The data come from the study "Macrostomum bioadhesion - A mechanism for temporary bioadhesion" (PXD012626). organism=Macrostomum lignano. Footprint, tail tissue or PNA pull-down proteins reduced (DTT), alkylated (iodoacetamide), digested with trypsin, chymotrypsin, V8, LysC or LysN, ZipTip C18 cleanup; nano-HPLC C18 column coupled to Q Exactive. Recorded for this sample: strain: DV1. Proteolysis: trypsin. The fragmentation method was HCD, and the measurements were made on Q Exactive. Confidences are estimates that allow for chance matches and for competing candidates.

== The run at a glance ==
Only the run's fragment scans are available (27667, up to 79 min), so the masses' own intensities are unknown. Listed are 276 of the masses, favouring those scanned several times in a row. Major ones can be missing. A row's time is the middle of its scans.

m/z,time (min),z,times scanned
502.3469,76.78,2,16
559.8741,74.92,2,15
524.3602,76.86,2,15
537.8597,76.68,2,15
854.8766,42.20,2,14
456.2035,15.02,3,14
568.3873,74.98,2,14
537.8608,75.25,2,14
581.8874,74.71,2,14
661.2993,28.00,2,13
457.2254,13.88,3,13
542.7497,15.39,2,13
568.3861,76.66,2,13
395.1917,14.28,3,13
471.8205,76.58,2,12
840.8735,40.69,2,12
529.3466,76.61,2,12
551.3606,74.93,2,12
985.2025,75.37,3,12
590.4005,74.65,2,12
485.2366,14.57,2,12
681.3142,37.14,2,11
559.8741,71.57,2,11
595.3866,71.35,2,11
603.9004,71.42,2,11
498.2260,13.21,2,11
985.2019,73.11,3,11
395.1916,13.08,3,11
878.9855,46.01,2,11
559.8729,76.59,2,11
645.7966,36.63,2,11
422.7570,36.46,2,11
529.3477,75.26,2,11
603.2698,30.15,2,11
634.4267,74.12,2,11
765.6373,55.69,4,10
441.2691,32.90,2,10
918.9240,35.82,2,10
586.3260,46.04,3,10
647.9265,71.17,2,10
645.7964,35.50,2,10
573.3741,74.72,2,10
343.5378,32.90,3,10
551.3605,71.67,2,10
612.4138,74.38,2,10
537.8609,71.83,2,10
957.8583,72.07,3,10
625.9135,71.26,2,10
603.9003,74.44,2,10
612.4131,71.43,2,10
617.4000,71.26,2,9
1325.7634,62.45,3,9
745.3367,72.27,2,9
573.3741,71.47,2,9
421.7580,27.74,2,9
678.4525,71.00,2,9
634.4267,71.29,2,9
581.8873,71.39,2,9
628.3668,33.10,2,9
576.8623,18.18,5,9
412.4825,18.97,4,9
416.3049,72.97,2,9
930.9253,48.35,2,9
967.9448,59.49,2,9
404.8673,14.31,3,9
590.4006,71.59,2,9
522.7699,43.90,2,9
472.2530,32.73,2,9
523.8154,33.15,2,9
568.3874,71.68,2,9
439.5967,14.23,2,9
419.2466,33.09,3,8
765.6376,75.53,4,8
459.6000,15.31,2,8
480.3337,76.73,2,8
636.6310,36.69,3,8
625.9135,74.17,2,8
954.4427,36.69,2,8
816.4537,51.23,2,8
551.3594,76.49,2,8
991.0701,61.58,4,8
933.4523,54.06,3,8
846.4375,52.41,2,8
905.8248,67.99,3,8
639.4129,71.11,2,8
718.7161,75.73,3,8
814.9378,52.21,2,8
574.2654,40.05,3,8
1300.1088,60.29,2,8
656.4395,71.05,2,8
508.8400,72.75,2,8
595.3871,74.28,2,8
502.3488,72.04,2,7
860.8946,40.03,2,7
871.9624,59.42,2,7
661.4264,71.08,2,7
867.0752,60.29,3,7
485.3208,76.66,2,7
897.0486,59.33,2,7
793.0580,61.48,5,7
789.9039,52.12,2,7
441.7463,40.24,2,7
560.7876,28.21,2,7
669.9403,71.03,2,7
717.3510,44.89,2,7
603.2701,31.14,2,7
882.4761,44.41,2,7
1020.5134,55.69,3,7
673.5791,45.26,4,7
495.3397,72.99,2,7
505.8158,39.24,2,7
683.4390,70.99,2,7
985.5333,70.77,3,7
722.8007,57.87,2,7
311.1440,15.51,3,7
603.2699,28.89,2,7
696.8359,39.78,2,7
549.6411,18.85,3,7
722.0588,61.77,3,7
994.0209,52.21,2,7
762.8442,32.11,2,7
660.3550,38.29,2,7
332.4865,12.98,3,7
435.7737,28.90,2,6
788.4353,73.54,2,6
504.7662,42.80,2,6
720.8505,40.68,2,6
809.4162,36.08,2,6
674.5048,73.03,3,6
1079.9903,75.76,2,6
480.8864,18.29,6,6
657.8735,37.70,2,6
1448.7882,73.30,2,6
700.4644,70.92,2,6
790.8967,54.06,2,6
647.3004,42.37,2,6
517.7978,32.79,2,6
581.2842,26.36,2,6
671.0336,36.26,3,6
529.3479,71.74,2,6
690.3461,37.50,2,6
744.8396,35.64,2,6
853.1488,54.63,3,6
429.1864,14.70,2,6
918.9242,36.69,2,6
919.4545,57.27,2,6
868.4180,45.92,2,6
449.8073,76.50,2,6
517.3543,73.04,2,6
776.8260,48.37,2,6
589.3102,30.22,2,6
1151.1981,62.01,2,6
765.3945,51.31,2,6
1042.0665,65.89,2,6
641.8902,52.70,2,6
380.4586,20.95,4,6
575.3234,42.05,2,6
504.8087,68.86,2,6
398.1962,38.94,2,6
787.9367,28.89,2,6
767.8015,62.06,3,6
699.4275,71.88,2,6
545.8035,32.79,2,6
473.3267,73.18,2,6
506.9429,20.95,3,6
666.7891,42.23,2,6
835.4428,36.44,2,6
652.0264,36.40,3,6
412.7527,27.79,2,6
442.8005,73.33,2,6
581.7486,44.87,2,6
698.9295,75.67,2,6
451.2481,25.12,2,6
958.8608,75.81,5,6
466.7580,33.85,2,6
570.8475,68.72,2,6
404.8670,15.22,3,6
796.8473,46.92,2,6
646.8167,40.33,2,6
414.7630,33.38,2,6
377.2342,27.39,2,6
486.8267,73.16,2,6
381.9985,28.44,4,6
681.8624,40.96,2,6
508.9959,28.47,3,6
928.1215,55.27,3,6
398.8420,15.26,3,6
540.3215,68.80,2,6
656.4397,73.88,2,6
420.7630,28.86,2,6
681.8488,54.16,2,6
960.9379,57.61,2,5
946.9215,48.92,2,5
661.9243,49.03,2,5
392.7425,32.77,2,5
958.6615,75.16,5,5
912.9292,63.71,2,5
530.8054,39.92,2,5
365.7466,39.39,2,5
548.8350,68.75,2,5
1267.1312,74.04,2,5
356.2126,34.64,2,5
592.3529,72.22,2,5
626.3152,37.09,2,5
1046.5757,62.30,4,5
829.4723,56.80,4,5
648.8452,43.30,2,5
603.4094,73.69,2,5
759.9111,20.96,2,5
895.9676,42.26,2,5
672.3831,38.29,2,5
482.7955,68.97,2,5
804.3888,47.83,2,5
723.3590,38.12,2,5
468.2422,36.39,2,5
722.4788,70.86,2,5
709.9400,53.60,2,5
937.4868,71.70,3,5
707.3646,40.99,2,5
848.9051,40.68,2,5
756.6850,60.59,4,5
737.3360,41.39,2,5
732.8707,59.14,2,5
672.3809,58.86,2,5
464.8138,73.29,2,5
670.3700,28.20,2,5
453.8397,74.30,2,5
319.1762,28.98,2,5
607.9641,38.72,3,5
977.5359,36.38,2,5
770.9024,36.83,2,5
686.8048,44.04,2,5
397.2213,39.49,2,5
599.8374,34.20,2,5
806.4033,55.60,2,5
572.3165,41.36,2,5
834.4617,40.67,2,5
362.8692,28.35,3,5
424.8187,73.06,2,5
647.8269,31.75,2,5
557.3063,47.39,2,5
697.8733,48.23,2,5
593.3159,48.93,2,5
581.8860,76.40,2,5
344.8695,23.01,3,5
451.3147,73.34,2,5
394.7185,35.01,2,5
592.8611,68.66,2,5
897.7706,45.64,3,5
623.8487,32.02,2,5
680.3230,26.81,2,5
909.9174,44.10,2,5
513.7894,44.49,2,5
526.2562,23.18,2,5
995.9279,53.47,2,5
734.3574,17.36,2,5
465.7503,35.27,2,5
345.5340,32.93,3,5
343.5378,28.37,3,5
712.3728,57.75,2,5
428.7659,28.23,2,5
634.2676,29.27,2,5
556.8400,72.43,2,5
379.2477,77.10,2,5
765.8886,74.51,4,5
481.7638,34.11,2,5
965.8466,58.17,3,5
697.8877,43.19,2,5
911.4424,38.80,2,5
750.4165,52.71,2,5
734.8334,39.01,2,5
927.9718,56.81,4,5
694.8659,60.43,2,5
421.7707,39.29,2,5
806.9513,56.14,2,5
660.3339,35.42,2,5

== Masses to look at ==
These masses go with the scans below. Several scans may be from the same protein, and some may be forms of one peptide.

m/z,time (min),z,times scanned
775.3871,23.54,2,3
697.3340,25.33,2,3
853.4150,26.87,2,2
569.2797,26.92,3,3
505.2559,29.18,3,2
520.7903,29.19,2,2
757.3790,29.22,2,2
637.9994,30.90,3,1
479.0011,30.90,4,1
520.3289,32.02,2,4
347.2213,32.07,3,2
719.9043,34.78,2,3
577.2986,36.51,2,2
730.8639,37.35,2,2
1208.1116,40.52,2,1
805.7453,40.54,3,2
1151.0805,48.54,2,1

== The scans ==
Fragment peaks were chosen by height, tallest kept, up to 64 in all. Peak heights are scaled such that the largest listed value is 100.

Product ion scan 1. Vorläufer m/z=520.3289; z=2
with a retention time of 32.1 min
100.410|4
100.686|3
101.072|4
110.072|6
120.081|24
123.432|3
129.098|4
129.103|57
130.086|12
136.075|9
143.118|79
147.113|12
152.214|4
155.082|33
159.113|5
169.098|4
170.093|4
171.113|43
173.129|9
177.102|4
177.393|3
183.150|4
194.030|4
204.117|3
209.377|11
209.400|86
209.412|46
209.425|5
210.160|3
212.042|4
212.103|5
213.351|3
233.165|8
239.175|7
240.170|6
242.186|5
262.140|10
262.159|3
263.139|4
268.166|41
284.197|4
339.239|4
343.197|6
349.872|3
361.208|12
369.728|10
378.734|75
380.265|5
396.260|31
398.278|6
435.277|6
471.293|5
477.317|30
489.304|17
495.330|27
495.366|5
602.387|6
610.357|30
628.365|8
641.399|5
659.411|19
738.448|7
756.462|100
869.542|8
Candidate: GIIPGIKVDK [0.99]
Ion assignments: y(1) at 147.113 | y(2) at 262.140 | y(3) at 361.208 | y(4) at 489.304 | y(5) at 602.387 | y(6) at 659.411 | y(7) at 756.462 | y(7) 2+ at 378.734 | y(8) at 869.542 | y(8) 2+ at 435.277 | b(2) at 171.113 | b(3) at 284.197 | y(1)-H2O at 129.103 | y(1)-NH3 at 130.086 | y(3)-H2O at 343.197 | y(4)-H2O at 471.293 | y(6)-H2O at 641.399 | y(7)-H2O at 738.448 | y(7)-H2O 2+ at 369.728 | a(2) at 143.118 | internal PG at 155.082 | internal IK at 242.186 | internal IPG at 268.166 | internal PGIK at 396.260 | internal GIKV at 398.278 | internal PGIKV at 495.330 | internal PGIKVD at 610.357

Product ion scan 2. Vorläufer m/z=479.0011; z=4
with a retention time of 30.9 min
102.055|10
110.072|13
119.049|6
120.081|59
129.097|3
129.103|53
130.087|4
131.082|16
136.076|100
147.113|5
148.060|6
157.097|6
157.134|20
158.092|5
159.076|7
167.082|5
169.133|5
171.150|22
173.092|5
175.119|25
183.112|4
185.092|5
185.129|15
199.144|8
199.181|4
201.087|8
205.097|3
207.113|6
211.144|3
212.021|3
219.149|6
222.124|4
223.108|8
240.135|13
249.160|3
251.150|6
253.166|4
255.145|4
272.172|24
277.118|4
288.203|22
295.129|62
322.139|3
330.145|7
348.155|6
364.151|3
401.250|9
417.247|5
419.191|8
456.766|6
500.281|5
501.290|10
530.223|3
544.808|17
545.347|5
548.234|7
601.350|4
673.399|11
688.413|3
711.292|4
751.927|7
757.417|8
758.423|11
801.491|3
Candidate: PSYAEYLSAEKQKELR with an M+1 precursor [0.99]
Ion assignments: y(1) at 175.119 | y(2) at 288.203 | y(3) at 417.247 | y(4) at 545.347 | y(5) at 673.399 | y(6) at 801.491 | y(6) 2+ at 401.250 | y(8) 2+ at 501.290 | y(9) 2+ at 544.808 | y(10) 2+ at 601.350 | b(2) at 185.092 | b(3) at 348.155 | b(4) at 419.191 | b(5) at 548.234 | b(6) at 711.292 | y(1)-NH3 at 158.092 | y(7)-H2O 2+ at 456.766 | b(2)-H2O at 167.082 | b(3)-H2O at 330.145 | b(5)-H2O at 530.223 | a(2) at 157.097 | internal SYA at 322.139 | internal YAE at 364.151 | immonium E at 102.055 | immonium Y at 136.076

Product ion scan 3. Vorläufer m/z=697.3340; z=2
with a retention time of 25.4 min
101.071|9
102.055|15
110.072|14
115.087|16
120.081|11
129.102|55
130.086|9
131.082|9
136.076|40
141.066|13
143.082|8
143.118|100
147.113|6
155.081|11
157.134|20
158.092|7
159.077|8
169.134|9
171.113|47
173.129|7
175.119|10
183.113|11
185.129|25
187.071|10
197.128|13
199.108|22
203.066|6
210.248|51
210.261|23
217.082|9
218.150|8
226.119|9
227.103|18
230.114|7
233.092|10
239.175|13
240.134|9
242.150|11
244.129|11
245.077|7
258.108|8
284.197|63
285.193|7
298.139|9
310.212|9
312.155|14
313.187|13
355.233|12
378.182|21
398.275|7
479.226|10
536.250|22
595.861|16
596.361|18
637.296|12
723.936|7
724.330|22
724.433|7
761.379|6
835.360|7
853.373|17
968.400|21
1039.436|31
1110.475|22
Candidate: GILAADESTGTC[Carbamidomethyl]AK [0.99]
Ion assignments: y(1) at 147.113 | y(2) at 218.150 | y(3) at 378.182 | y(4) at 479.226 | y(5) at 536.250 | y(6) at 637.296 | y(7) at 724.330 | y(8) at 853.373 | y(9) at 968.400 | y(10) at 1039.436 | y(11) at 1110.475 | b(2) at 171.113 | b(3) at 284.197 | b(4) at 355.233 | y(1)-H2O at 129.102 | y(1)-NH3 at 130.086 | y(8)-H2O at 835.360 | a(2) at 143.118 | internal AA-CO at 115.087 | internal TG-CO at 131.082 | internal TG-H2O at 141.066 | internal AA at 143.082 | internal LA-CO at 157.134 | internal TG at 159.077 | internal LA at 185.129 | internal AD at 187.071 | internal ES at 217.082 | internal DE at 245.077 | internal AAD at 258.108 | immonium E at 102.055

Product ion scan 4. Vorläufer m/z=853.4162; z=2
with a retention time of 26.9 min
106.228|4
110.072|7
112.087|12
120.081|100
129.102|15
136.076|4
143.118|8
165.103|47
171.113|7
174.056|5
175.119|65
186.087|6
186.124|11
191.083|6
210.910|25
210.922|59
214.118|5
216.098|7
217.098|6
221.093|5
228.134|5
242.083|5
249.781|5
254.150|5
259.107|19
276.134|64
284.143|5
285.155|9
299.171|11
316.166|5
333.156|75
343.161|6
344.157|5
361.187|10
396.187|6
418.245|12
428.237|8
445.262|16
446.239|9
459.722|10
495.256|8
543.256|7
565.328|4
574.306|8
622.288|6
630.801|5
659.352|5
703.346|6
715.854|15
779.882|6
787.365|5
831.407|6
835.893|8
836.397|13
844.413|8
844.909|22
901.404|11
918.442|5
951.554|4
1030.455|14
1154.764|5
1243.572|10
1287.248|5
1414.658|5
Candidate: FQGINVENTEENRR [0.99]
Ion assignments: y(1) at 175.119 | y(3) at 445.262 | y(4) at 574.306 | y(5) at 703.346 | y(7) at 918.442 | y(7) 2+ at 459.722 | y(10) 2+ at 630.801 | y(12) 2+ at 715.854 | y(13) 2+ at 779.882 | b(2) at 276.134 | b(3) at 333.156 | b(4) at 446.239 | b(6) at 659.352 | y(6)-NH3 at 787.365 | y(7)-NH3 at 901.404 | y(8)-NH3 at 1030.455 | y(10)-NH3 2+ at 622.288 | b(2)-NH3 at 259.107 | b(5)-NH3 at 543.256 | a(4) at 418.245 | parent-H2O 2+ at 844.413 | parent-NH3 2+ at 844.909 | internal GI-CO at 143.118 | internal GI at 171.113 | internal QG at 186.087 | internal NV-CO at 186.124 | internal NV at 214.118 | internal NT at 216.098 | internal IN at 228.134 | internal GIN at 285.155 | internal QGI at 299.171 | internal NVE at 343.161 | immonium R-NH3 at 112.087 | immonium F at 120.081

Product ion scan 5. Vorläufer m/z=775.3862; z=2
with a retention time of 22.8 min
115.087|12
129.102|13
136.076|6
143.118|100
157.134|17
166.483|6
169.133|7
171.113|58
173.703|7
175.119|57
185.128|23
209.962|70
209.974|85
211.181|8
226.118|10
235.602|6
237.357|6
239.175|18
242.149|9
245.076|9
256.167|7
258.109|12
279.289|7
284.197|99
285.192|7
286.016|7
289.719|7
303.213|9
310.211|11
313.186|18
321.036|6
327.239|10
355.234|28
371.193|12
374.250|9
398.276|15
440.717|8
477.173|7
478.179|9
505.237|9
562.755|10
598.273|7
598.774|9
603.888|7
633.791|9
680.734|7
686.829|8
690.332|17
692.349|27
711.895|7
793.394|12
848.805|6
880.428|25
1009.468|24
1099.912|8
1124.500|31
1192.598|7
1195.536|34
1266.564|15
Against scan 3, this peptide measures about 156.10 Da heavier. The peaks in common include that scan's b(2), b(3) and b(4). Moved by the same mass: scan 3's y(1) to 303.213 (y(2) here), y(2) to 374.250 (y(3) here), y(5) to 692.349 (y(6) here), y(6) to 793.394 (y(7) here), y(7) to 880.428 (y(8) here).
Candidate: GILAADESTGTC[Carbamidomethyl]AKR [0.99]
Ion assignments: y(1) at 175.119 | y(2) at 303.213 | y(3) at 374.250 | y(6) at 692.349 | y(7) at 793.394 | y(8) at 880.428 | y(8) 2+ at 440.717 | y(9) at 1009.468 | y(9) 2+ at 505.237 | y(10) at 1124.500 | y(10) 2+ at 562.755 | y(11) at 1195.536 | y(11) 2+ at 598.273 | y(12) at 1266.564 | y(12) 2+ at 633.791 | y(13) 2+ at 690.332 | b(2) at 171.113 | b(3) at 284.197 | b(4) at 355.234 | a(2) at 143.118 | a(4) at 327.239 | internal LA-CO at 157.134 | internal LA at 185.128 | internal DE at 245.076 | internal LAA at 256.167 | internal AAD at 258.109 | internal LAAD at 371.193 | y(11) 2+ 13C at 598.774

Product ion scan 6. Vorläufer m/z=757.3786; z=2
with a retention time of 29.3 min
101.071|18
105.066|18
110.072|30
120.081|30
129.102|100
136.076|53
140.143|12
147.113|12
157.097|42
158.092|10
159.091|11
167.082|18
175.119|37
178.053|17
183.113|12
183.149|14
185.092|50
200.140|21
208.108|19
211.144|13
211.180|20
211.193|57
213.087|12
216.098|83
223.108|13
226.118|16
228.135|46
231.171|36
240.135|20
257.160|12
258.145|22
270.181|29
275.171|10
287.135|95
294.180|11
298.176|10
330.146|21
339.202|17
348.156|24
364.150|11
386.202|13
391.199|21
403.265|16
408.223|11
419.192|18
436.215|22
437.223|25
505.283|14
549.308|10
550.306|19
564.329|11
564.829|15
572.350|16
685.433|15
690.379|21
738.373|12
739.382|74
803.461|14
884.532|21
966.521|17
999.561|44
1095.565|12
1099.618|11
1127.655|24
Candidate: PSYAEYLSAEKQK [0.99]
Ion assignments: y(1) at 147.113 | y(2) at 275.171 | y(3) at 403.265 | y(6) at 690.379 | y(7) at 803.461 | y(8) at 966.521 | y(9) at 1095.565 | b(2) at 185.092 | b(3) at 348.156 | b(4) at 419.192 | y(1)-H2O at 129.102 | y(2)-H2O at 257.160 | y(2)-NH3 at 258.145 | b(2)-H2O at 167.082 | b(3)-H2O at 330.146 | a(2) at 157.097 | a(4) at 391.199 | internal YAE at 364.150 | internal EKQ at 386.202 | immonium Q at 101.071 | immonium Y at 136.076

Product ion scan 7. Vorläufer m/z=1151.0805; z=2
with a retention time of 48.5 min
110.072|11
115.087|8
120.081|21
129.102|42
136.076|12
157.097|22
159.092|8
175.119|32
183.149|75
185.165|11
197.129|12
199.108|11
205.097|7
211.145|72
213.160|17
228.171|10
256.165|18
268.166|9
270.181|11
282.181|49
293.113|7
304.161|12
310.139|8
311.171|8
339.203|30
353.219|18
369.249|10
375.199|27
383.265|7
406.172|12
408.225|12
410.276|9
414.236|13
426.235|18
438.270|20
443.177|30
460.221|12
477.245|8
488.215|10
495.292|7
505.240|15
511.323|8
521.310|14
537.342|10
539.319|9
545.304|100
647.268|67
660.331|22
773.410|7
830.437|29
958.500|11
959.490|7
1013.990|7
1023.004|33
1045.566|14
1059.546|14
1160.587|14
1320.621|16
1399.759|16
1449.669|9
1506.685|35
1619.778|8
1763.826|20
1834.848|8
Candidate: GVVPLAGSLGEC[Carbamidomethyl]TTQGLDGLAER with an M+1 precursor [0.99]
Ion assignments: y(1) at 175.119 | y(2) at 304.161 | y(3) at 375.199 | y(5) at 545.304 | y(6) at 660.331 | y(7) at 773.410 | y(8) at 830.437 | y(9) at 958.500 | y(10) at 1059.546 | y(11) at 1160.587 | y(12) at 1320.621 | y(13) at 1449.669 | y(14) at 1506.685 | y(15) at 1619.778 | y(17) at 1763.826 | y(18) at 1834.848 | y(20) 2+ at 1023.004 | b(2) at 157.097 | b(3) at 256.165 | b(4) at 353.219 | b(6) at 537.342 | y(20)-H2O 2+ at 1013.990 | a(2) at 129.102 | a(3) at 228.171 | internal PL-CO at 183.149 | internal VP at 197.129 | internal PL at 211.145 | internal PLA at 282.181 | internal PLAG at 339.203 | internal PLAGS at 426.235 | internal PLAGSL at 539.319

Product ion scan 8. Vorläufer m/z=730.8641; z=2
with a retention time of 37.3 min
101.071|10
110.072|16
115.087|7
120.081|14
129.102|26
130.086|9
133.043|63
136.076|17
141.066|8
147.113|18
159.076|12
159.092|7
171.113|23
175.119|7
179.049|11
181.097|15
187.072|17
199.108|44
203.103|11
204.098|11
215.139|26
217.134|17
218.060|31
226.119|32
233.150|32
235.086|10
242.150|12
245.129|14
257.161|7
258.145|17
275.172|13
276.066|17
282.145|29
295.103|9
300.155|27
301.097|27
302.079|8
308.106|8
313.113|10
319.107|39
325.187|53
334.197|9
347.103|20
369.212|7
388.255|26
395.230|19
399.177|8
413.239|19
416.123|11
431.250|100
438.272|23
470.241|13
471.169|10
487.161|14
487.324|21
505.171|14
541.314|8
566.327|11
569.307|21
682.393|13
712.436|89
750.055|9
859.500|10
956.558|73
Candidate: ADC[Carbamidomethyl]GTPFPQVLQK [0.99]
Ion assignments: y(1) at 147.113 | y(2) at 275.172 | y(3) at 388.255 | y(4) at 487.324 | y(6) at 712.436 | y(7) at 859.500 | y(8) at 956.558 | b(2) at 187.072 | b(3) at 347.103 | b(5) at 505.171 | y(1)-H2O at 129.102 | y(1)-NH3 at 130.086 | y(2)-H2O at 257.161 | y(2)-NH3 at 258.145 | b(5)-H2O at 487.161 | a(2) at 159.076 | a(3) at 319.107 | internal PQV at 325.187 | internal PQVL at 438.272 | internal PFPQ at 470.241 | internal PQVLQ at 566.327 | internal PFPQV at 569.307 | internal PFPQVL at 682.393 | immonium Q at 101.071 | immonium F at 120.081 | immonium C(cam) at 133.043

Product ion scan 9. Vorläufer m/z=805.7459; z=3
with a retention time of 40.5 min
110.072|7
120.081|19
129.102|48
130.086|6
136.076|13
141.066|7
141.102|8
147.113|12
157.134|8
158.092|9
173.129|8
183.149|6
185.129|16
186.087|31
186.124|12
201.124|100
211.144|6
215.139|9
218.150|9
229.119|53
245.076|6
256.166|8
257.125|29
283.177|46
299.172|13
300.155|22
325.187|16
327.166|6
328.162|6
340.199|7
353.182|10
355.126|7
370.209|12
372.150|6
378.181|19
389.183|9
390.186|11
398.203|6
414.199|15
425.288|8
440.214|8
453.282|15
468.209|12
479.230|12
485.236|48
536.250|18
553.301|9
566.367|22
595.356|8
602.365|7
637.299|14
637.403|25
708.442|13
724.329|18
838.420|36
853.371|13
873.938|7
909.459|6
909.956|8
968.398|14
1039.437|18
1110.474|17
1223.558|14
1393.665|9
Compared with scan 3, the neutral mass is about 1021.56 Da heavier. Recurring here: scan 3's y(4), y(5), y(6), y(7), y(8), y(9), y(10) and y(11).
Candidate: DIANAIAAPGKGILAADESTGTC[Carbamidomethyl]AK [0.99]
Ion assignments: y(1) at 147.113 | y(2) at 218.150 | y(3) at 378.181 | y(4) at 479.230 | y(5) at 536.250 | y(6) at 637.299 | y(7) at 724.329 | y(8) at 853.371 | y(9) at 968.398 | y(10) at 1039.437 | y(11) at 1110.474 | y(12) at 1223.558 | y(14) at 1393.665 | y(17) 2+ at 838.420 | y(18) 2+ at 873.938 | y(19) 2+ at 909.459 | b(2) at 229.119 | b(3) at 300.155 | b(4) at 414.199 | b(5) at 485.236 | y(1)-H2O at 129.102 | y(1)-NH3 at 130.086 | b(5)-NH3 at 468.209 | a(2) at 201.124 | internal IA-CO at 157.134 | internal AN-CO at 158.092 | internal IA at 185.129 | internal AN at 186.087 | internal GK at 186.124 | internal DE at 245.076 | internal AIA at 256.166 | internal ANA at 257.125 | internal PGK at 283.177 | internal IAN at 299.172 | internal PGKG at 340.199 | internal IANA at 370.209 | internal PGKGI at 453.282 | internal PGKGIL at 566.367 | y(19) 2+ 13C at 909.956

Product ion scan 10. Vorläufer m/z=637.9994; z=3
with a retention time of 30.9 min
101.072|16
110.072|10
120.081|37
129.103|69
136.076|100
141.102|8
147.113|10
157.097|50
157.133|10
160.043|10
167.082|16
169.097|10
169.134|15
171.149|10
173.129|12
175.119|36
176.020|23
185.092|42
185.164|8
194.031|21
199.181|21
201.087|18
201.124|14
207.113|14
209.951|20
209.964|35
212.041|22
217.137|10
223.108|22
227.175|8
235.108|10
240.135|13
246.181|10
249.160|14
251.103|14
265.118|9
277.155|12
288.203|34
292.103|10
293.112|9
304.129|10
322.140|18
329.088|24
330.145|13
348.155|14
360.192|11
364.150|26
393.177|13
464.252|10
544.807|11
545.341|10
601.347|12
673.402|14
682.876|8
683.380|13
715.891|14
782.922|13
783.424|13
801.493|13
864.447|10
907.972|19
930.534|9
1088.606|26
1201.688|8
Compared with scan 6, this peptide measures about 398.23 Da heavier. Recurring here: that scan's b(2) and b(3). Moved by the same mass: scan 6's y(1) to 545.341 (y(4) here), y(2) to 673.402 (y(5) here), y(3) to 801.493 (y(6) here), y(6) to 1088.606 (y(9) here), y(7) to 1201.688 (y(10) here).
Candidate: PSYAEYLSAEKQKELR [0.99]
Ion assignments: y(1) at 175.119 | y(2) at 288.203 | y(4) at 545.341 | y(5) at 673.402 | y(6) at 801.493 | y(7) at 930.534 | y(9) at 1088.606 | y(9) 2+ at 544.807 | y(10) at 1201.688 | y(10) 2+ at 601.347 | y(11) 2+ at 682.876 | y(13) 2+ at 782.922 | y(14) 2+ at 864.447 | y(15) 2+ at 907.972 | b(2) at 185.092 | b(3) at 348.155 | b(2)-H2O at 167.082 | b(3)-H2O at 330.145 | a(2) at 157.097 | internal SYA-H2O at 304.129 | internal SYA at 322.140 | internal YAE at 364.150 | immonium Q at 101.072 | immonium Y at 136.076 | y(13) 2+ 13C at 783.424

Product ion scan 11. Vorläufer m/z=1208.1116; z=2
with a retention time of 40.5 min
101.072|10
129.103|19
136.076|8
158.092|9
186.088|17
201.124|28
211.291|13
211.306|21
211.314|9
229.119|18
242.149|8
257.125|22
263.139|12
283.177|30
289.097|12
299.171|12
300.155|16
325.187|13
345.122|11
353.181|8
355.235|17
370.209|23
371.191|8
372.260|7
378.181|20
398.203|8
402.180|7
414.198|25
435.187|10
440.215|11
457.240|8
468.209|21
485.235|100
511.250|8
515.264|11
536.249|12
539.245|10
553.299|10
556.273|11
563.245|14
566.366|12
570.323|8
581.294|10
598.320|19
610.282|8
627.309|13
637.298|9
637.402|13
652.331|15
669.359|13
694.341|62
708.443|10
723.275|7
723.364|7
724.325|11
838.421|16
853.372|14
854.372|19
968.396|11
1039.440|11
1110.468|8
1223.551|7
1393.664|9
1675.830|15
Same neutral mass as scan 9, in a different charge state and at about the same time. Recurring here: that scan's y(7), y(8), y(9), y(10), y(11), y(12), y(14) and y(17) 2+.
Candidate: DIANAIAAPGKGILAADESTGTC[Carbamidomethyl]AK [0.99]
Ion assignments: y(3) at 378.181 | y(5) at 536.249 | y(6) at 637.298 | y(7) at 724.325 | y(8) at 853.372 | y(9) at 968.396 | y(10) at 1039.440 | y(11) at 1110.468 | y(12) at 1223.551 | y(14) at 1393.664 | y(17) at 1675.830 | y(17) 2+ at 838.421 | b(2) at 229.119 | b(3) at 300.155 | b(4) at 414.198 | b(5) at 485.235 | b(6) at 598.320 | b(7) at 669.359 | y(1)-H2O at 129.103 | b(5)-NH3 at 468.209 | b(6)-NH3 at 581.294 | b(7)-NH3 at 652.331 | b(8)-NH3 at 723.364 | a(2) at 201.124 | a(5) at 457.240 | a(6) at 570.323 | internal AN-CO at 158.092 | internal AN at 186.088 | internal ANA at 257.125 | internal PGK at 283.177 | internal IAN at 299.171 | internal GILA at 355.235 | internal IANA at 370.209 | internal LAAD at 371.191 | internal PGKGIL at 566.366

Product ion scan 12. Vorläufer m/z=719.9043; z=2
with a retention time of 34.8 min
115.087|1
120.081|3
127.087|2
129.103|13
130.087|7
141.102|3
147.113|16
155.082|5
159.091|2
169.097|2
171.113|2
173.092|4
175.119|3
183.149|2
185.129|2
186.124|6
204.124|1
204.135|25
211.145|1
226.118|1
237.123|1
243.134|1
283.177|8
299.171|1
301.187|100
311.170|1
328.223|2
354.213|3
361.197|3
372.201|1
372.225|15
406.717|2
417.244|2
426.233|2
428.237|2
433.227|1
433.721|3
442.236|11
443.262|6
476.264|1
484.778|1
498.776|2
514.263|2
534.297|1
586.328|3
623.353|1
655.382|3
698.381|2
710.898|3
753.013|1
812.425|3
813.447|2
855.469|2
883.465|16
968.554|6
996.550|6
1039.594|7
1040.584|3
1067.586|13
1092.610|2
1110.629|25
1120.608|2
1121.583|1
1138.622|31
Candidate: ELRDIANAIAAPGK [0.99]
Ion assignments: y(1) at 147.113 | y(2) at 204.135 | y(3) at 301.187 | y(4) at 372.225 | y(5) at 443.262 | y(11) at 1040.584 | y(13) 2+ at 655.382 | b(2) at 243.134 | b(4) at 514.263 | b(6) at 698.381 | b(7) at 812.425 | b(7) 2+ at 406.717 | b(8) at 883.465 | b(8) 2+ at 442.236 | b(9) at 996.550 | b(9) 2+ at 498.776 | b(10) at 1067.586 | b(10) 2+ at 534.297 | b(11) at 1138.622 | y(1)-H2O at 129.103 | y(1)-NH3 at 130.087 | y(2)-H2O at 186.124 | y(3)-H2O at 283.177 | y(4)-H2O at 354.213 | y(5)-NH3 at 426.233 | b(8)-H2O 2+ at 433.227 | b(8)-NH3 2+ at 433.721 | b(11)-H2O at 1120.608 | a(8) at 855.469 | a(9) at 968.554 | a(10) at 1039.594 | a(11) at 1110.629 | parent-H2O 2+ at 710.898 | internal PG-CO at 127.087 | internal AP-CO at 141.102 | internal PG at 155.082 | internal AP at 169.097 | internal IA at 185.129 | internal APG at 226.118 | internal IAN at 299.171

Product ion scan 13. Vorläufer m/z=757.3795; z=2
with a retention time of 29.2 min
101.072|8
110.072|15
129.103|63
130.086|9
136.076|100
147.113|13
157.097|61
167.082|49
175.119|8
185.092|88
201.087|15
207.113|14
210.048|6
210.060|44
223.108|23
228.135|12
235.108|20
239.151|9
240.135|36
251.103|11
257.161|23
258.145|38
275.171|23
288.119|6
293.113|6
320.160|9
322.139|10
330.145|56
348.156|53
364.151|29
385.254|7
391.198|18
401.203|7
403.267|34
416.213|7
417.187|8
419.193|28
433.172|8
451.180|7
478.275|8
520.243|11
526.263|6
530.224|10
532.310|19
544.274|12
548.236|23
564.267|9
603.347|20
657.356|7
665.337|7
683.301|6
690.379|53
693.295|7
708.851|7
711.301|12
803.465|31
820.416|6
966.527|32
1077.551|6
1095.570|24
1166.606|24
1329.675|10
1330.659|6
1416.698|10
Same precursor as scan 6 and at about the same time. Recurring here: that scan's b(4), y(1), y(2), y(3), y(6), y(7), y(8) and y(9).
Candidate: PSYAEYLSAEKQK [0.99]
Ion assignments: y(1) at 147.113 | y(2) at 275.171 | y(3) at 403.267 | y(4) at 532.310 | y(5) at 603.347 | y(6) at 690.379 | y(7) at 803.465 | y(8) at 966.527 | y(9) at 1095.570 | y(10) at 1166.606 | y(11) at 1329.675 | y(11) 2+ at 665.337 | y(12) at 1416.698 | y(12) 2+ at 708.851 | b(2) at 185.092 | b(3) at 348.156 | b(4) at 419.193 | b(5) at 548.236 | b(6) at 711.301 | y(1)-H2O at 129.103 | y(1)-NH3 at 130.086 | y(2)-H2O at 257.161 | y(2)-NH3 at 258.145 | y(3)-H2O at 385.254 | y(9)-H2O at 1077.551 | b(2)-H2O at 167.082 | b(3)-H2O at 330.145 | b(5)-H2O at 530.224 | b(6)-H2O at 693.295 | a(2) at 157.097 | a(3) at 320.160 | a(4) at 391.198 | a(5) at 520.243 | a(6) at 683.301 | internal AE at 201.087 | internal YA-CO at 207.113 | internal SY-CO at 223.108 | internal YA at 235.108 | internal SY at 251.103 | internal SAE at 288.119 | internal EY at 293.113 | internal SYA at 322.139 | internal YAE at 364.151 | internal LSAE at 401.203 | internal SAEK at 416.213 | internal SYAE at 451.180 | immonium Q at 101.072 | immonium Y at 136.076

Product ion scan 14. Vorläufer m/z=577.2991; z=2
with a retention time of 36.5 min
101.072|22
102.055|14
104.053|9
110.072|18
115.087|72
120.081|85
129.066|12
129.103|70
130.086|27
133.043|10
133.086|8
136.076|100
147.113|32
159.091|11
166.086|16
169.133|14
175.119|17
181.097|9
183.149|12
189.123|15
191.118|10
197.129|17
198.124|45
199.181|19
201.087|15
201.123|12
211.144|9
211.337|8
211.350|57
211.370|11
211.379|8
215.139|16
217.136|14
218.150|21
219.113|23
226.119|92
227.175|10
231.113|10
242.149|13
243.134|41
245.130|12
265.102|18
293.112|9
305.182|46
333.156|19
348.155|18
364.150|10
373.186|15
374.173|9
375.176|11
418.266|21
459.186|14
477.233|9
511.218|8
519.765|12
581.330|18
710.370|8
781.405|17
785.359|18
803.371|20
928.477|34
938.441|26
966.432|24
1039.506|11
Candidate: PQFAEYLSAK [0.99]
Ion assignments: y(1) at 147.113 | y(2) at 218.150 | y(3) at 305.182 | y(4) at 418.266 | y(5) at 581.330 | y(6) at 710.370 | y(7) at 781.405 | y(8) at 928.477 | b(2) at 226.119 | b(3) at 373.186 | y(1)-H2O at 129.103 | y(1)-NH3 at 130.086 | y(2)-NH3 at 201.123 | y(9)-NH3 at 1039.506 | y(9)-H2O 2+ at 519.765 | a(2) at 198.124 | internal FA-CO at 191.118 | internal AE at 201.087 | internal FA at 219.113 | internal EY at 293.112 | internal FAE at 348.155 | internal AEY at 364.150 | internal AEYL at 477.233 | internal FAEY at 511.218 | immonium Q at 101.072 | immonium E at 102.055 | immonium F at 120.081 | immonium Y at 136.076

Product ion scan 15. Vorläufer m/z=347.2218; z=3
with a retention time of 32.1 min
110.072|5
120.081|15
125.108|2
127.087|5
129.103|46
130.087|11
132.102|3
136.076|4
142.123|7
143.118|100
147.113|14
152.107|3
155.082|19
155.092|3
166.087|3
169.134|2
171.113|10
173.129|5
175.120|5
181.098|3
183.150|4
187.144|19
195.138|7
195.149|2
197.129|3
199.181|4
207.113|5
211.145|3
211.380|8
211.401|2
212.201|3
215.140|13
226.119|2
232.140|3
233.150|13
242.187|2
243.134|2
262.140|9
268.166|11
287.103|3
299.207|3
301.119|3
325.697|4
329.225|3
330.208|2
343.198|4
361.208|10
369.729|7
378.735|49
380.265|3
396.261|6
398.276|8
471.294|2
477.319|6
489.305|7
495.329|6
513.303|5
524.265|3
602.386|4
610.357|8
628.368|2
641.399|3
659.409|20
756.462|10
Same neutral mass as scan 1, at another charge and at about the same time. Shared peaks include scan 1's y(1), y(2), y(3), y(4), y(5), y(6), y(7) and y(7) 2+.
Candidate: GIIPGIKVDK [0.99]
Ion assignments: y(1) at 147.113 | y(2) at 262.140 | y(3) at 361.208 | y(4) at 489.305 | y(5) at 602.386 | y(6) at 659.409 | y(6) 2+ at 330.208 | y(7) at 756.462 | y(7) 2+ at 378.735 | b(2) at 171.113 | y(1)-H2O at 129.103 | y(1)-NH3 at 130.087 | y(3)-H2O at 343.198 | y(4)-H2O at 471.294 | y(6)-H2O at 641.399 | y(7)-H2O 2+ at 369.729 | a(2) at 143.118 | internal PG-CO at 127.087 | internal PG at 155.082 | internal IP-CO at 183.150 | internal IP at 211.145 | internal IK at 242.187 | internal IPG at 268.166 | internal GIK at 299.207 | internal PGIK at 396.261 | internal GIKV at 398.276 | internal PGIKV at 495.329 | internal PGIKVD at 610.357

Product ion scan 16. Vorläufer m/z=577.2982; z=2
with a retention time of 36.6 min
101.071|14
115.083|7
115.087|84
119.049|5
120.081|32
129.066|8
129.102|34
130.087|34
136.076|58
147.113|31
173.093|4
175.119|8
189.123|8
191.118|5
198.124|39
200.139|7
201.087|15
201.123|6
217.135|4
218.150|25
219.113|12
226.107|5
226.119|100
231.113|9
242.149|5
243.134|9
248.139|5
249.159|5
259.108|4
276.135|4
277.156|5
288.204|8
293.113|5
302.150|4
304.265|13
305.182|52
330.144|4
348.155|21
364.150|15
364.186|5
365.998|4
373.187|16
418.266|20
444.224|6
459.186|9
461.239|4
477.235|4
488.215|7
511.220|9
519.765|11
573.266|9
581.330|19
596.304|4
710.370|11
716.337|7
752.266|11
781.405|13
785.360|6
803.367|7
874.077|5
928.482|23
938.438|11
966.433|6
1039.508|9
The same precursor as scan 14 and at about the same time. Recurring here: scan 14's y(1), y(2), y(3), y(4), y(5), y(6), y(7) and y(8).
Candidate: PQFAEYLSAK [0.99]
Ion assignments: y(1) at 147.113 | y(2) at 218.150 | y(3) at 305.182 | y(4) at 418.266 | y(5) at 581.330 | y(6) at 710.370 | y(7) at 781.405 | y(8) at 928.482 | b(2) at 226.119 | b(3) at 373.187 | b(4) at 444.224 | b(5) at 573.266 | y(1)-H2O at 129.102 | y(1)-NH3 at 130.087 | y(2)-H2O at 200.139 | y(2)-NH3 at 201.123 | y(9)-NH3 at 1039.508 | y(9)-H2O 2+ at 519.765 | a(2) at 198.124 | internal AE-CO at 173.093 | internal FA-CO at 191.118 | internal AE at 201.087 | internal FA at 219.113 | internal QF-CO at 248.139 | internal YL-CO at 249.159 | internal QF at 276.135 | internal YL at 277.156 | internal EY at 293.113 | internal FAE-H2O at 330.144 | internal FAE at 348.155 | internal AEY at 364.150 | internal YLS at 364.186 | internal AEYL at 477.235 | internal FAEY at 511.220 | immonium Q at 101.071 | immonium F at 120.081 | immonium Y at 136.076

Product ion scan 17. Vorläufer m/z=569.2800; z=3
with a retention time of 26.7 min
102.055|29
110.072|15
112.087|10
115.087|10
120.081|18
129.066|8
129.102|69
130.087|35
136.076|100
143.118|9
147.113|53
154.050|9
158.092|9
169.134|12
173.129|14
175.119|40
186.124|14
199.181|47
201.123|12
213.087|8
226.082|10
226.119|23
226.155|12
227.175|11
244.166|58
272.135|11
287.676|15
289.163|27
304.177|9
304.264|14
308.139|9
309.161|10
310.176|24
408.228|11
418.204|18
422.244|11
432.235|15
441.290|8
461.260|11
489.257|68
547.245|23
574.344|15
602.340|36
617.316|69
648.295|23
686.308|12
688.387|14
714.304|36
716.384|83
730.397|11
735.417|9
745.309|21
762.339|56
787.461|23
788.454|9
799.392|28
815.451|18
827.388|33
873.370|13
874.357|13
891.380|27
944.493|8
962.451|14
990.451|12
Candidate: RFQGINVENTEENR [0.99]
Ion assignments: y(1) at 175.119 | y(2) at 289.163 | y(3) at 418.204 | y(4) at 547.245 | y(5) at 648.295 | y(6) at 762.339 | y(7) at 891.380 | y(8) at 990.451 | b(2) at 304.177 | b(3) at 432.235 | b(4) at 489.257 | b(5) at 602.340 | b(6) at 716.384 | b(7) at 815.451 | b(7) 2+ at 408.228 | b(8) at 944.493 | y(1)-NH3 at 158.092 | y(2)-NH3 at 272.135 | y(6)-NH3 at 745.309 | y(7)-H2O at 873.370 | y(7)-NH3 at 874.357 | a(4) at 461.260 | a(5) at 574.344 | a(6) at 688.387 | a(7) at 787.461 | immonium E at 102.055 | immonium R-NH3 at 112.087 | immonium F at 120.081

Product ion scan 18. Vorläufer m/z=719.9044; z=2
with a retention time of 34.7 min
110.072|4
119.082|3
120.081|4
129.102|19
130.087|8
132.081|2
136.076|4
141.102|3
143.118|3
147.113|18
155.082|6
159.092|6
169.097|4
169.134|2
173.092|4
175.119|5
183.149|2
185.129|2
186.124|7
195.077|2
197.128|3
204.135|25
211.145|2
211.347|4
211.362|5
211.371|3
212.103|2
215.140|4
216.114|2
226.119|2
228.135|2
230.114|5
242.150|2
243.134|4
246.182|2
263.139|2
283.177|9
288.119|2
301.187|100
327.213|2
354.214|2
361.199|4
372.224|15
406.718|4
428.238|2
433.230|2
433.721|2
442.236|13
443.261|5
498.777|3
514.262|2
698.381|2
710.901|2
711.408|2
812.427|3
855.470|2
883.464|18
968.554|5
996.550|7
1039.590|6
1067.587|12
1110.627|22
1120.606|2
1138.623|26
The same precursor as scan 12 and at about the same time. Recurring here: scan 12's b(9) 2+, b(10), b(11), y(1), y(2), y(3), y(4) and y(5).
Candidate: ELRDIANAIAAPGK [0.99]
Ion assignments: y(1) at 147.113 | y(2) at 204.135 | y(3) at 301.187 | y(4) at 372.224 | y(5) at 443.261 | b(2) at 243.134 | b(4) at 514.262 | b(6) at 698.381 | b(7) at 812.427 | b(7) 2+ at 406.718 | b(8) at 883.464 | b(8) 2+ at 442.236 | b(9) at 996.550 | b(9) 2+ at 498.777 | b(10) at 1067.587 | b(11) at 1138.623 | y(1)-H2O at 129.102 | y(1)-NH3 at 130.087 | y(2)-H2O at 186.124 | y(3)-H2O at 283.177 | y(4)-H2O at 354.214 | b(8)-H2O 2+ at 433.230 | b(8)-NH3 2+ at 433.721 | b(11)-H2O at 1120.606 | a(2) at 215.140 | a(8) at 855.470 | a(9) at 968.554 | a(10) at 1039.590 | a(11) at 1110.627 | parent-H2O 2+ at 710.901 | internal AP-CO at 141.102 | internal PG at 155.082 | internal AP at 169.097 | internal IA at 185.129 | internal APG at 226.119 | parent-H2O 2+ 13C at 711.408

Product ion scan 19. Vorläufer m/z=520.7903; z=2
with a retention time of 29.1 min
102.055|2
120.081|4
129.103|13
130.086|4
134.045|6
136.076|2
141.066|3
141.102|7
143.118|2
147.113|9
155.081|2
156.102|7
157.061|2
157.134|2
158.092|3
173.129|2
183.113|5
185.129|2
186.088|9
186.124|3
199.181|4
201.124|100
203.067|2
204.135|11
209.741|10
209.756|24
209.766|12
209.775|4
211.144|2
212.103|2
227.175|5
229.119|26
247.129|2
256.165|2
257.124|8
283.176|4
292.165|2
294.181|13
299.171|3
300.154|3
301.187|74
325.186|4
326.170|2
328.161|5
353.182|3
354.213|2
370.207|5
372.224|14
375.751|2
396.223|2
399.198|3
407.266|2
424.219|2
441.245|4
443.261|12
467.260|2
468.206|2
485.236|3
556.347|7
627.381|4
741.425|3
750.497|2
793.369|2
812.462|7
Against scan 12, the neutral mass is about 398.23 Da lighter. Recurring here: scan 12's y(1), y(2), y(3), y(4) and y(5). Shifted by that mass: that scan's b(6) to 300.154 (b(3) here), b(8) to 485.236 (b(5) here).
Candidate: DIANAIAAPGK [0.99]
Ion assignments: y(1) at 147.113 | y(2) at 204.135 | y(3) at 301.187 | y(4) at 372.224 | y(5) at 443.261 | y(6) at 556.347 | y(7) at 627.381 | y(8) at 741.425 | y(9) at 812.462 | b(2) at 229.119 | b(3) at 300.154 | b(5) at 485.236 | y(1)-H2O at 129.103 | y(1)-NH3 at 130.086 | y(2)-H2O at 186.124 | y(3)-H2O at 283.176 | y(4)-H2O at 354.213 | b(5)-NH3 at 468.206 | a(2) at 201.124 | internal PG at 155.081 | internal IA-CO at 157.134 | internal AN-CO at 158.092 | internal IA at 185.129 | internal AN at 186.088 | internal AIA at 256.165 | internal ANA at 257.124 | internal IAN at 299.171 | internal IANA at 370.207

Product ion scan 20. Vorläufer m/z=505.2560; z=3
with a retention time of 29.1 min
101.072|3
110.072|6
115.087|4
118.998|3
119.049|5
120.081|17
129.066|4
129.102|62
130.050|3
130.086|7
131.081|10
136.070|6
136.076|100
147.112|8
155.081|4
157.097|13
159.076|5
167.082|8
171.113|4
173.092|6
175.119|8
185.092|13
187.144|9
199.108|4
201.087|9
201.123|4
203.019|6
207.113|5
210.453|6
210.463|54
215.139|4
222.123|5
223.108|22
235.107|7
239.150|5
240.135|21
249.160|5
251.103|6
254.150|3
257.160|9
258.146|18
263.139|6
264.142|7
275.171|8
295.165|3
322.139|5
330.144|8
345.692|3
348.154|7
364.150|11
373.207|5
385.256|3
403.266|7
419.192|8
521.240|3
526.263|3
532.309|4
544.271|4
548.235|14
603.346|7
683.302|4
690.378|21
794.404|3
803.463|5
Same neutral mass as scan 13, at another charge and at about the same time. The peaks in common include that scan's b(5), y(1), y(2), y(3), y(4), y(5), y(6) and y(7).
Candidate: PSYAEYLSAEKQK [0.99]
Ion assignments: y(1) at 147.112 | y(2) at 275.171 | y(3) at 403.266 | y(4) at 532.309 | y(5) at 603.346 | y(6) at 690.378 | y(6) 2+ at 345.692 | y(7) at 803.463 | b(2) at 185.092 | b(3) at 348.154 | b(4) at 419.192 | b(5) at 548.235 | y(1)-H2O at 129.102 | y(1)-NH3 at 130.086 | y(2)-H2O at 257.160 | y(2)-NH3 at 258.146 | y(3)-H2O at 385.256 | b(2)-H2O at 167.082 | b(3)-H2O at 330.144 | a(2) at 157.097 | internal SYA at 322.139 | internal YAE at 364.150 | immonium Q at 101.072 | immonium Y at 136.076

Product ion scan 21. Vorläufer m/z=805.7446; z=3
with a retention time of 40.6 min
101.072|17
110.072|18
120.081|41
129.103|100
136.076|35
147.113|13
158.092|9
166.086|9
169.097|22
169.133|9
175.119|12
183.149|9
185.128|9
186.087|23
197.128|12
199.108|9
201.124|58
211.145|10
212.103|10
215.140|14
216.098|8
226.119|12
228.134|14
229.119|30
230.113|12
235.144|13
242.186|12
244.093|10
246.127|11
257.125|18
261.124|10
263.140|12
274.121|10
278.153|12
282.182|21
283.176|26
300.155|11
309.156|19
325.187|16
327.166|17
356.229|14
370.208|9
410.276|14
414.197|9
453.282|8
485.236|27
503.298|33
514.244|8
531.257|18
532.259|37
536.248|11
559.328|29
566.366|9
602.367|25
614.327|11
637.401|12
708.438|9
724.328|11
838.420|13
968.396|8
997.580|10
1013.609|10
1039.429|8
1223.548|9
The same neutral mass as scan 11, in a different charge state and at about the same time. Recurring here: scan 11's b(4), b(5), y(5), y(7), y(9), y(10), y(12) and y(17) 2+.
Candidate: DIANAIAAPGKGILAADESTGTC[Carbamidomethyl]AK [0.90]
Ion assignments: y(1) at 147.113 | y(5) at 536.248 | y(7) at 724.328 | y(9) at 968.396 | y(10) at 1039.429 | y(12) at 1223.548 | y(17) 2+ at 838.420 | b(2) at 229.119 | b(3) at 300.155 | b(4) at 414.197 | b(5) at 485.236 | y(1)-H2O at 129.103 | a(2) at 201.124

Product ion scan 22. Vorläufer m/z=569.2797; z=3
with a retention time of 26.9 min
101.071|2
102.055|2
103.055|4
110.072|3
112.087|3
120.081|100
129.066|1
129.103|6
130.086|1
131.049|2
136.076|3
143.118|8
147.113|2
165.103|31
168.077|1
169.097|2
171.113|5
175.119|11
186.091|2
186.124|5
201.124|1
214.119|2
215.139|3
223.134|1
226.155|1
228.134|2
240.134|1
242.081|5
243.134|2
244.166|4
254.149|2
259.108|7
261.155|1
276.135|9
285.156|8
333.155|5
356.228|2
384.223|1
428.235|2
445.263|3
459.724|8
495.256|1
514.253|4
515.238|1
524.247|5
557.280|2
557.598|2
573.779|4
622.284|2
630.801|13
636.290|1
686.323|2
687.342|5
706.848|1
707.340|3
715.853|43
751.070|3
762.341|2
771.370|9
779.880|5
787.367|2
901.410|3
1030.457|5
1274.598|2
The same neutral mass as scan 4, at another charge and at about the same time. Recurring here: that scan's b(2), b(3), y(1), y(3), y(7) 2+, y(10) 2+, y(12) 2+ and y(13) 2+.
Candidate: FQGINVENTEENRR [0.99]
Ion assignments: y(1) at 175.119 | y(3) at 445.263 | y(3) 2+ at 223.134 | y(7) 2+ at 459.724 | y(8) 2+ at 524.247 | y(9) 2+ at 573.779 | y(10) 2+ at 630.801 | y(11) 2+ at 687.342 | y(12) 2+ at 715.853 | y(13) 2+ at 779.880 | b(2) at 276.135 | b(3) at 333.155 | y(4)-NH3 at 557.280 | y(5)-NH3 at 686.323 | y(6)-NH3 at 787.367 | y(7)-NH3 at 901.410 | y(8)-NH3 at 1030.457 | y(8)-H2O 2+ at 515.238 | y(10)-NH3 2+ at 622.284 | y(12)-H2O 2+ at 706.848 | y(12)-NH3 2+ at 707.340 | b(2)-NH3 at 259.108 | b(7)-NH3 at 771.370 | internal GI-CO at 143.118 | internal GI at 171.113 | internal NV-CO at 186.124 | internal NV at 214.119 | internal IN at 228.134 | internal GIN at 285.156 | internal GINV at 384.223 | immonium Q at 101.071 | immonium E at 102.055 | immonium R-NH3 at 112.087 | immonium F at 120.081

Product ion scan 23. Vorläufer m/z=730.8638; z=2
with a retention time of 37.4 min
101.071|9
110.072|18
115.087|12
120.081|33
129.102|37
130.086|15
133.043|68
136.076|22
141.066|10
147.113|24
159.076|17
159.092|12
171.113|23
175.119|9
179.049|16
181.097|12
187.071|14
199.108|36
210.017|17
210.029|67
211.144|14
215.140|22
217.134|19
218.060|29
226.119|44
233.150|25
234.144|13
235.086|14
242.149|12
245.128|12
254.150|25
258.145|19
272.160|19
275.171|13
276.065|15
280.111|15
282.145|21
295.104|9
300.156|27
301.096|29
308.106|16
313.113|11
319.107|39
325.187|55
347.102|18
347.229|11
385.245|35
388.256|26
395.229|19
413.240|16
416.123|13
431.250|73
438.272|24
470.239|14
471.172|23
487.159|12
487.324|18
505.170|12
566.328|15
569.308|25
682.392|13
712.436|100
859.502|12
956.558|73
Same precursor as scan 8 and at about the same time. Shared peaks include that scan's b(5), y(1), y(2), y(3), y(4), y(6), y(7) and y(8).
Candidate: ADC[Carbamidomethyl]GTPFPQVLQK [0.99]
Ion assignments: y(1) at 147.113 | y(2) at 275.171 | y(3) at 388.256 | y(4) at 487.324 | y(6) at 712.436 | y(7) at 859.502 | y(8) at 956.558 | b(2) at 187.071 | b(3) at 347.102 | b(5) at 505.170 | y(1)-H2O at 129.102 | y(1)-NH3 at 130.086 | y(2)-NH3 at 258.145 | b(5)-H2O at 487.159 | a(2) at 159.076 | a(3) at 319.107 | internal PQV at 325.187 | internal PQVL at 438.272 | internal PFPQ at 470.239 | internal PQVLQ at 566.328 | internal PFPQV at 569.308 | internal PFPQVL at 682.392 | immonium Q at 101.071 | immonium F at 120.081 | immonium C(cam) at 133.043

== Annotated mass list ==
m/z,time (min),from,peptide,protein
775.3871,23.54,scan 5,GILAADESTGTC[Carbamidomethyl]AKR,Fructose-bisphosphate aldolase (A0A1I8GQU2)
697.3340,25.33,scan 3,GILAADESTGTC[Carbamidomethyl]AK,Fructose-bisphosphate aldolase (A0A1I8GQU2)
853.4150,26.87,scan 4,FQGINVENTEENRR,Fructose-bisphosphate aldolase (A0A1I8GQU2)
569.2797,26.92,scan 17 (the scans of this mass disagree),RFQGINVENTEENR,Fructose-bisphosphate aldolase (A0A1I8GQU2)
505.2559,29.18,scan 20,PSYAEYLSAEKQK,Fructose-bisphosphate aldolase (A0A1I8GQU2)
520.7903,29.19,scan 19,DIANAIAAPGK,Fructose-bisphosphate aldolase (A0A1I8GQU2)
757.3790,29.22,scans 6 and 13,PSYAEYLSAEKQK,Fructose-bisphosphate aldolase (A0A1I8GQU2)
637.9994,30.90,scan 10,PSYAEYLSAEKQKELR,Fructose-bisphosphate aldolase (A0A1I8GQU2)
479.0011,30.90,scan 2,PSYAEYLSAEKQKELR with an M+1 precursor,Fructose-bisphosphate aldolase (A0A1I8GQU2)
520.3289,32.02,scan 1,GIIPGIKVDK,Fructose-bisphosphate aldolase (A0A1I8GQU2)
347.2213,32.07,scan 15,GIIPGIKVDK,Fructose-bisphosphate aldolase (A0A1I8GQU2)
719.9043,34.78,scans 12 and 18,ELRDIANAIAAPGK,Fructose-bisphosphate aldolase (A0A1I8GQU2)
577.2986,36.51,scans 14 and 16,PQFAEYLSAK,a variant or close relative of Fructose-bisphosphate aldolase (A0A1I8GQU2)
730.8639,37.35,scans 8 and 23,ADC[Carbamidomethyl]GTPFPQVLQK,Fructose-bisphosphate aldolase (A0A1I8GQU2)
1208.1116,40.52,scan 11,DIANAIAAPGKGILAADESTGTC[Carbamidomethyl]AK,Fructose-bisphosphate aldolase (A0A1I8GQU2)
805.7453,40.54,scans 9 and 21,DIANAIAAPGKGILAADESTGTC[Carbamidomethyl]AK,Fructose-bisphosphate aldolase (A0A1I8GQU2)
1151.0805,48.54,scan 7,GVVPLAGSLGEC[Carbamidomethyl]TTQGLDGLAER with an M+1 precursor,a variant or close relative of Fructose-bisphosphate aldolase (A0A1I8GQU2)

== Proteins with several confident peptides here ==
- Scans 1, 2, 3, 4, 5, 6, 7, 8, 9, 10, 11, 12, 13, 14, 15, 16, 17, 18, 19, 20, 21, 22 and 23: 13 peptides of Fructose-bisphosphate aldolase (A0A1I8GQU2) or of its close relatives.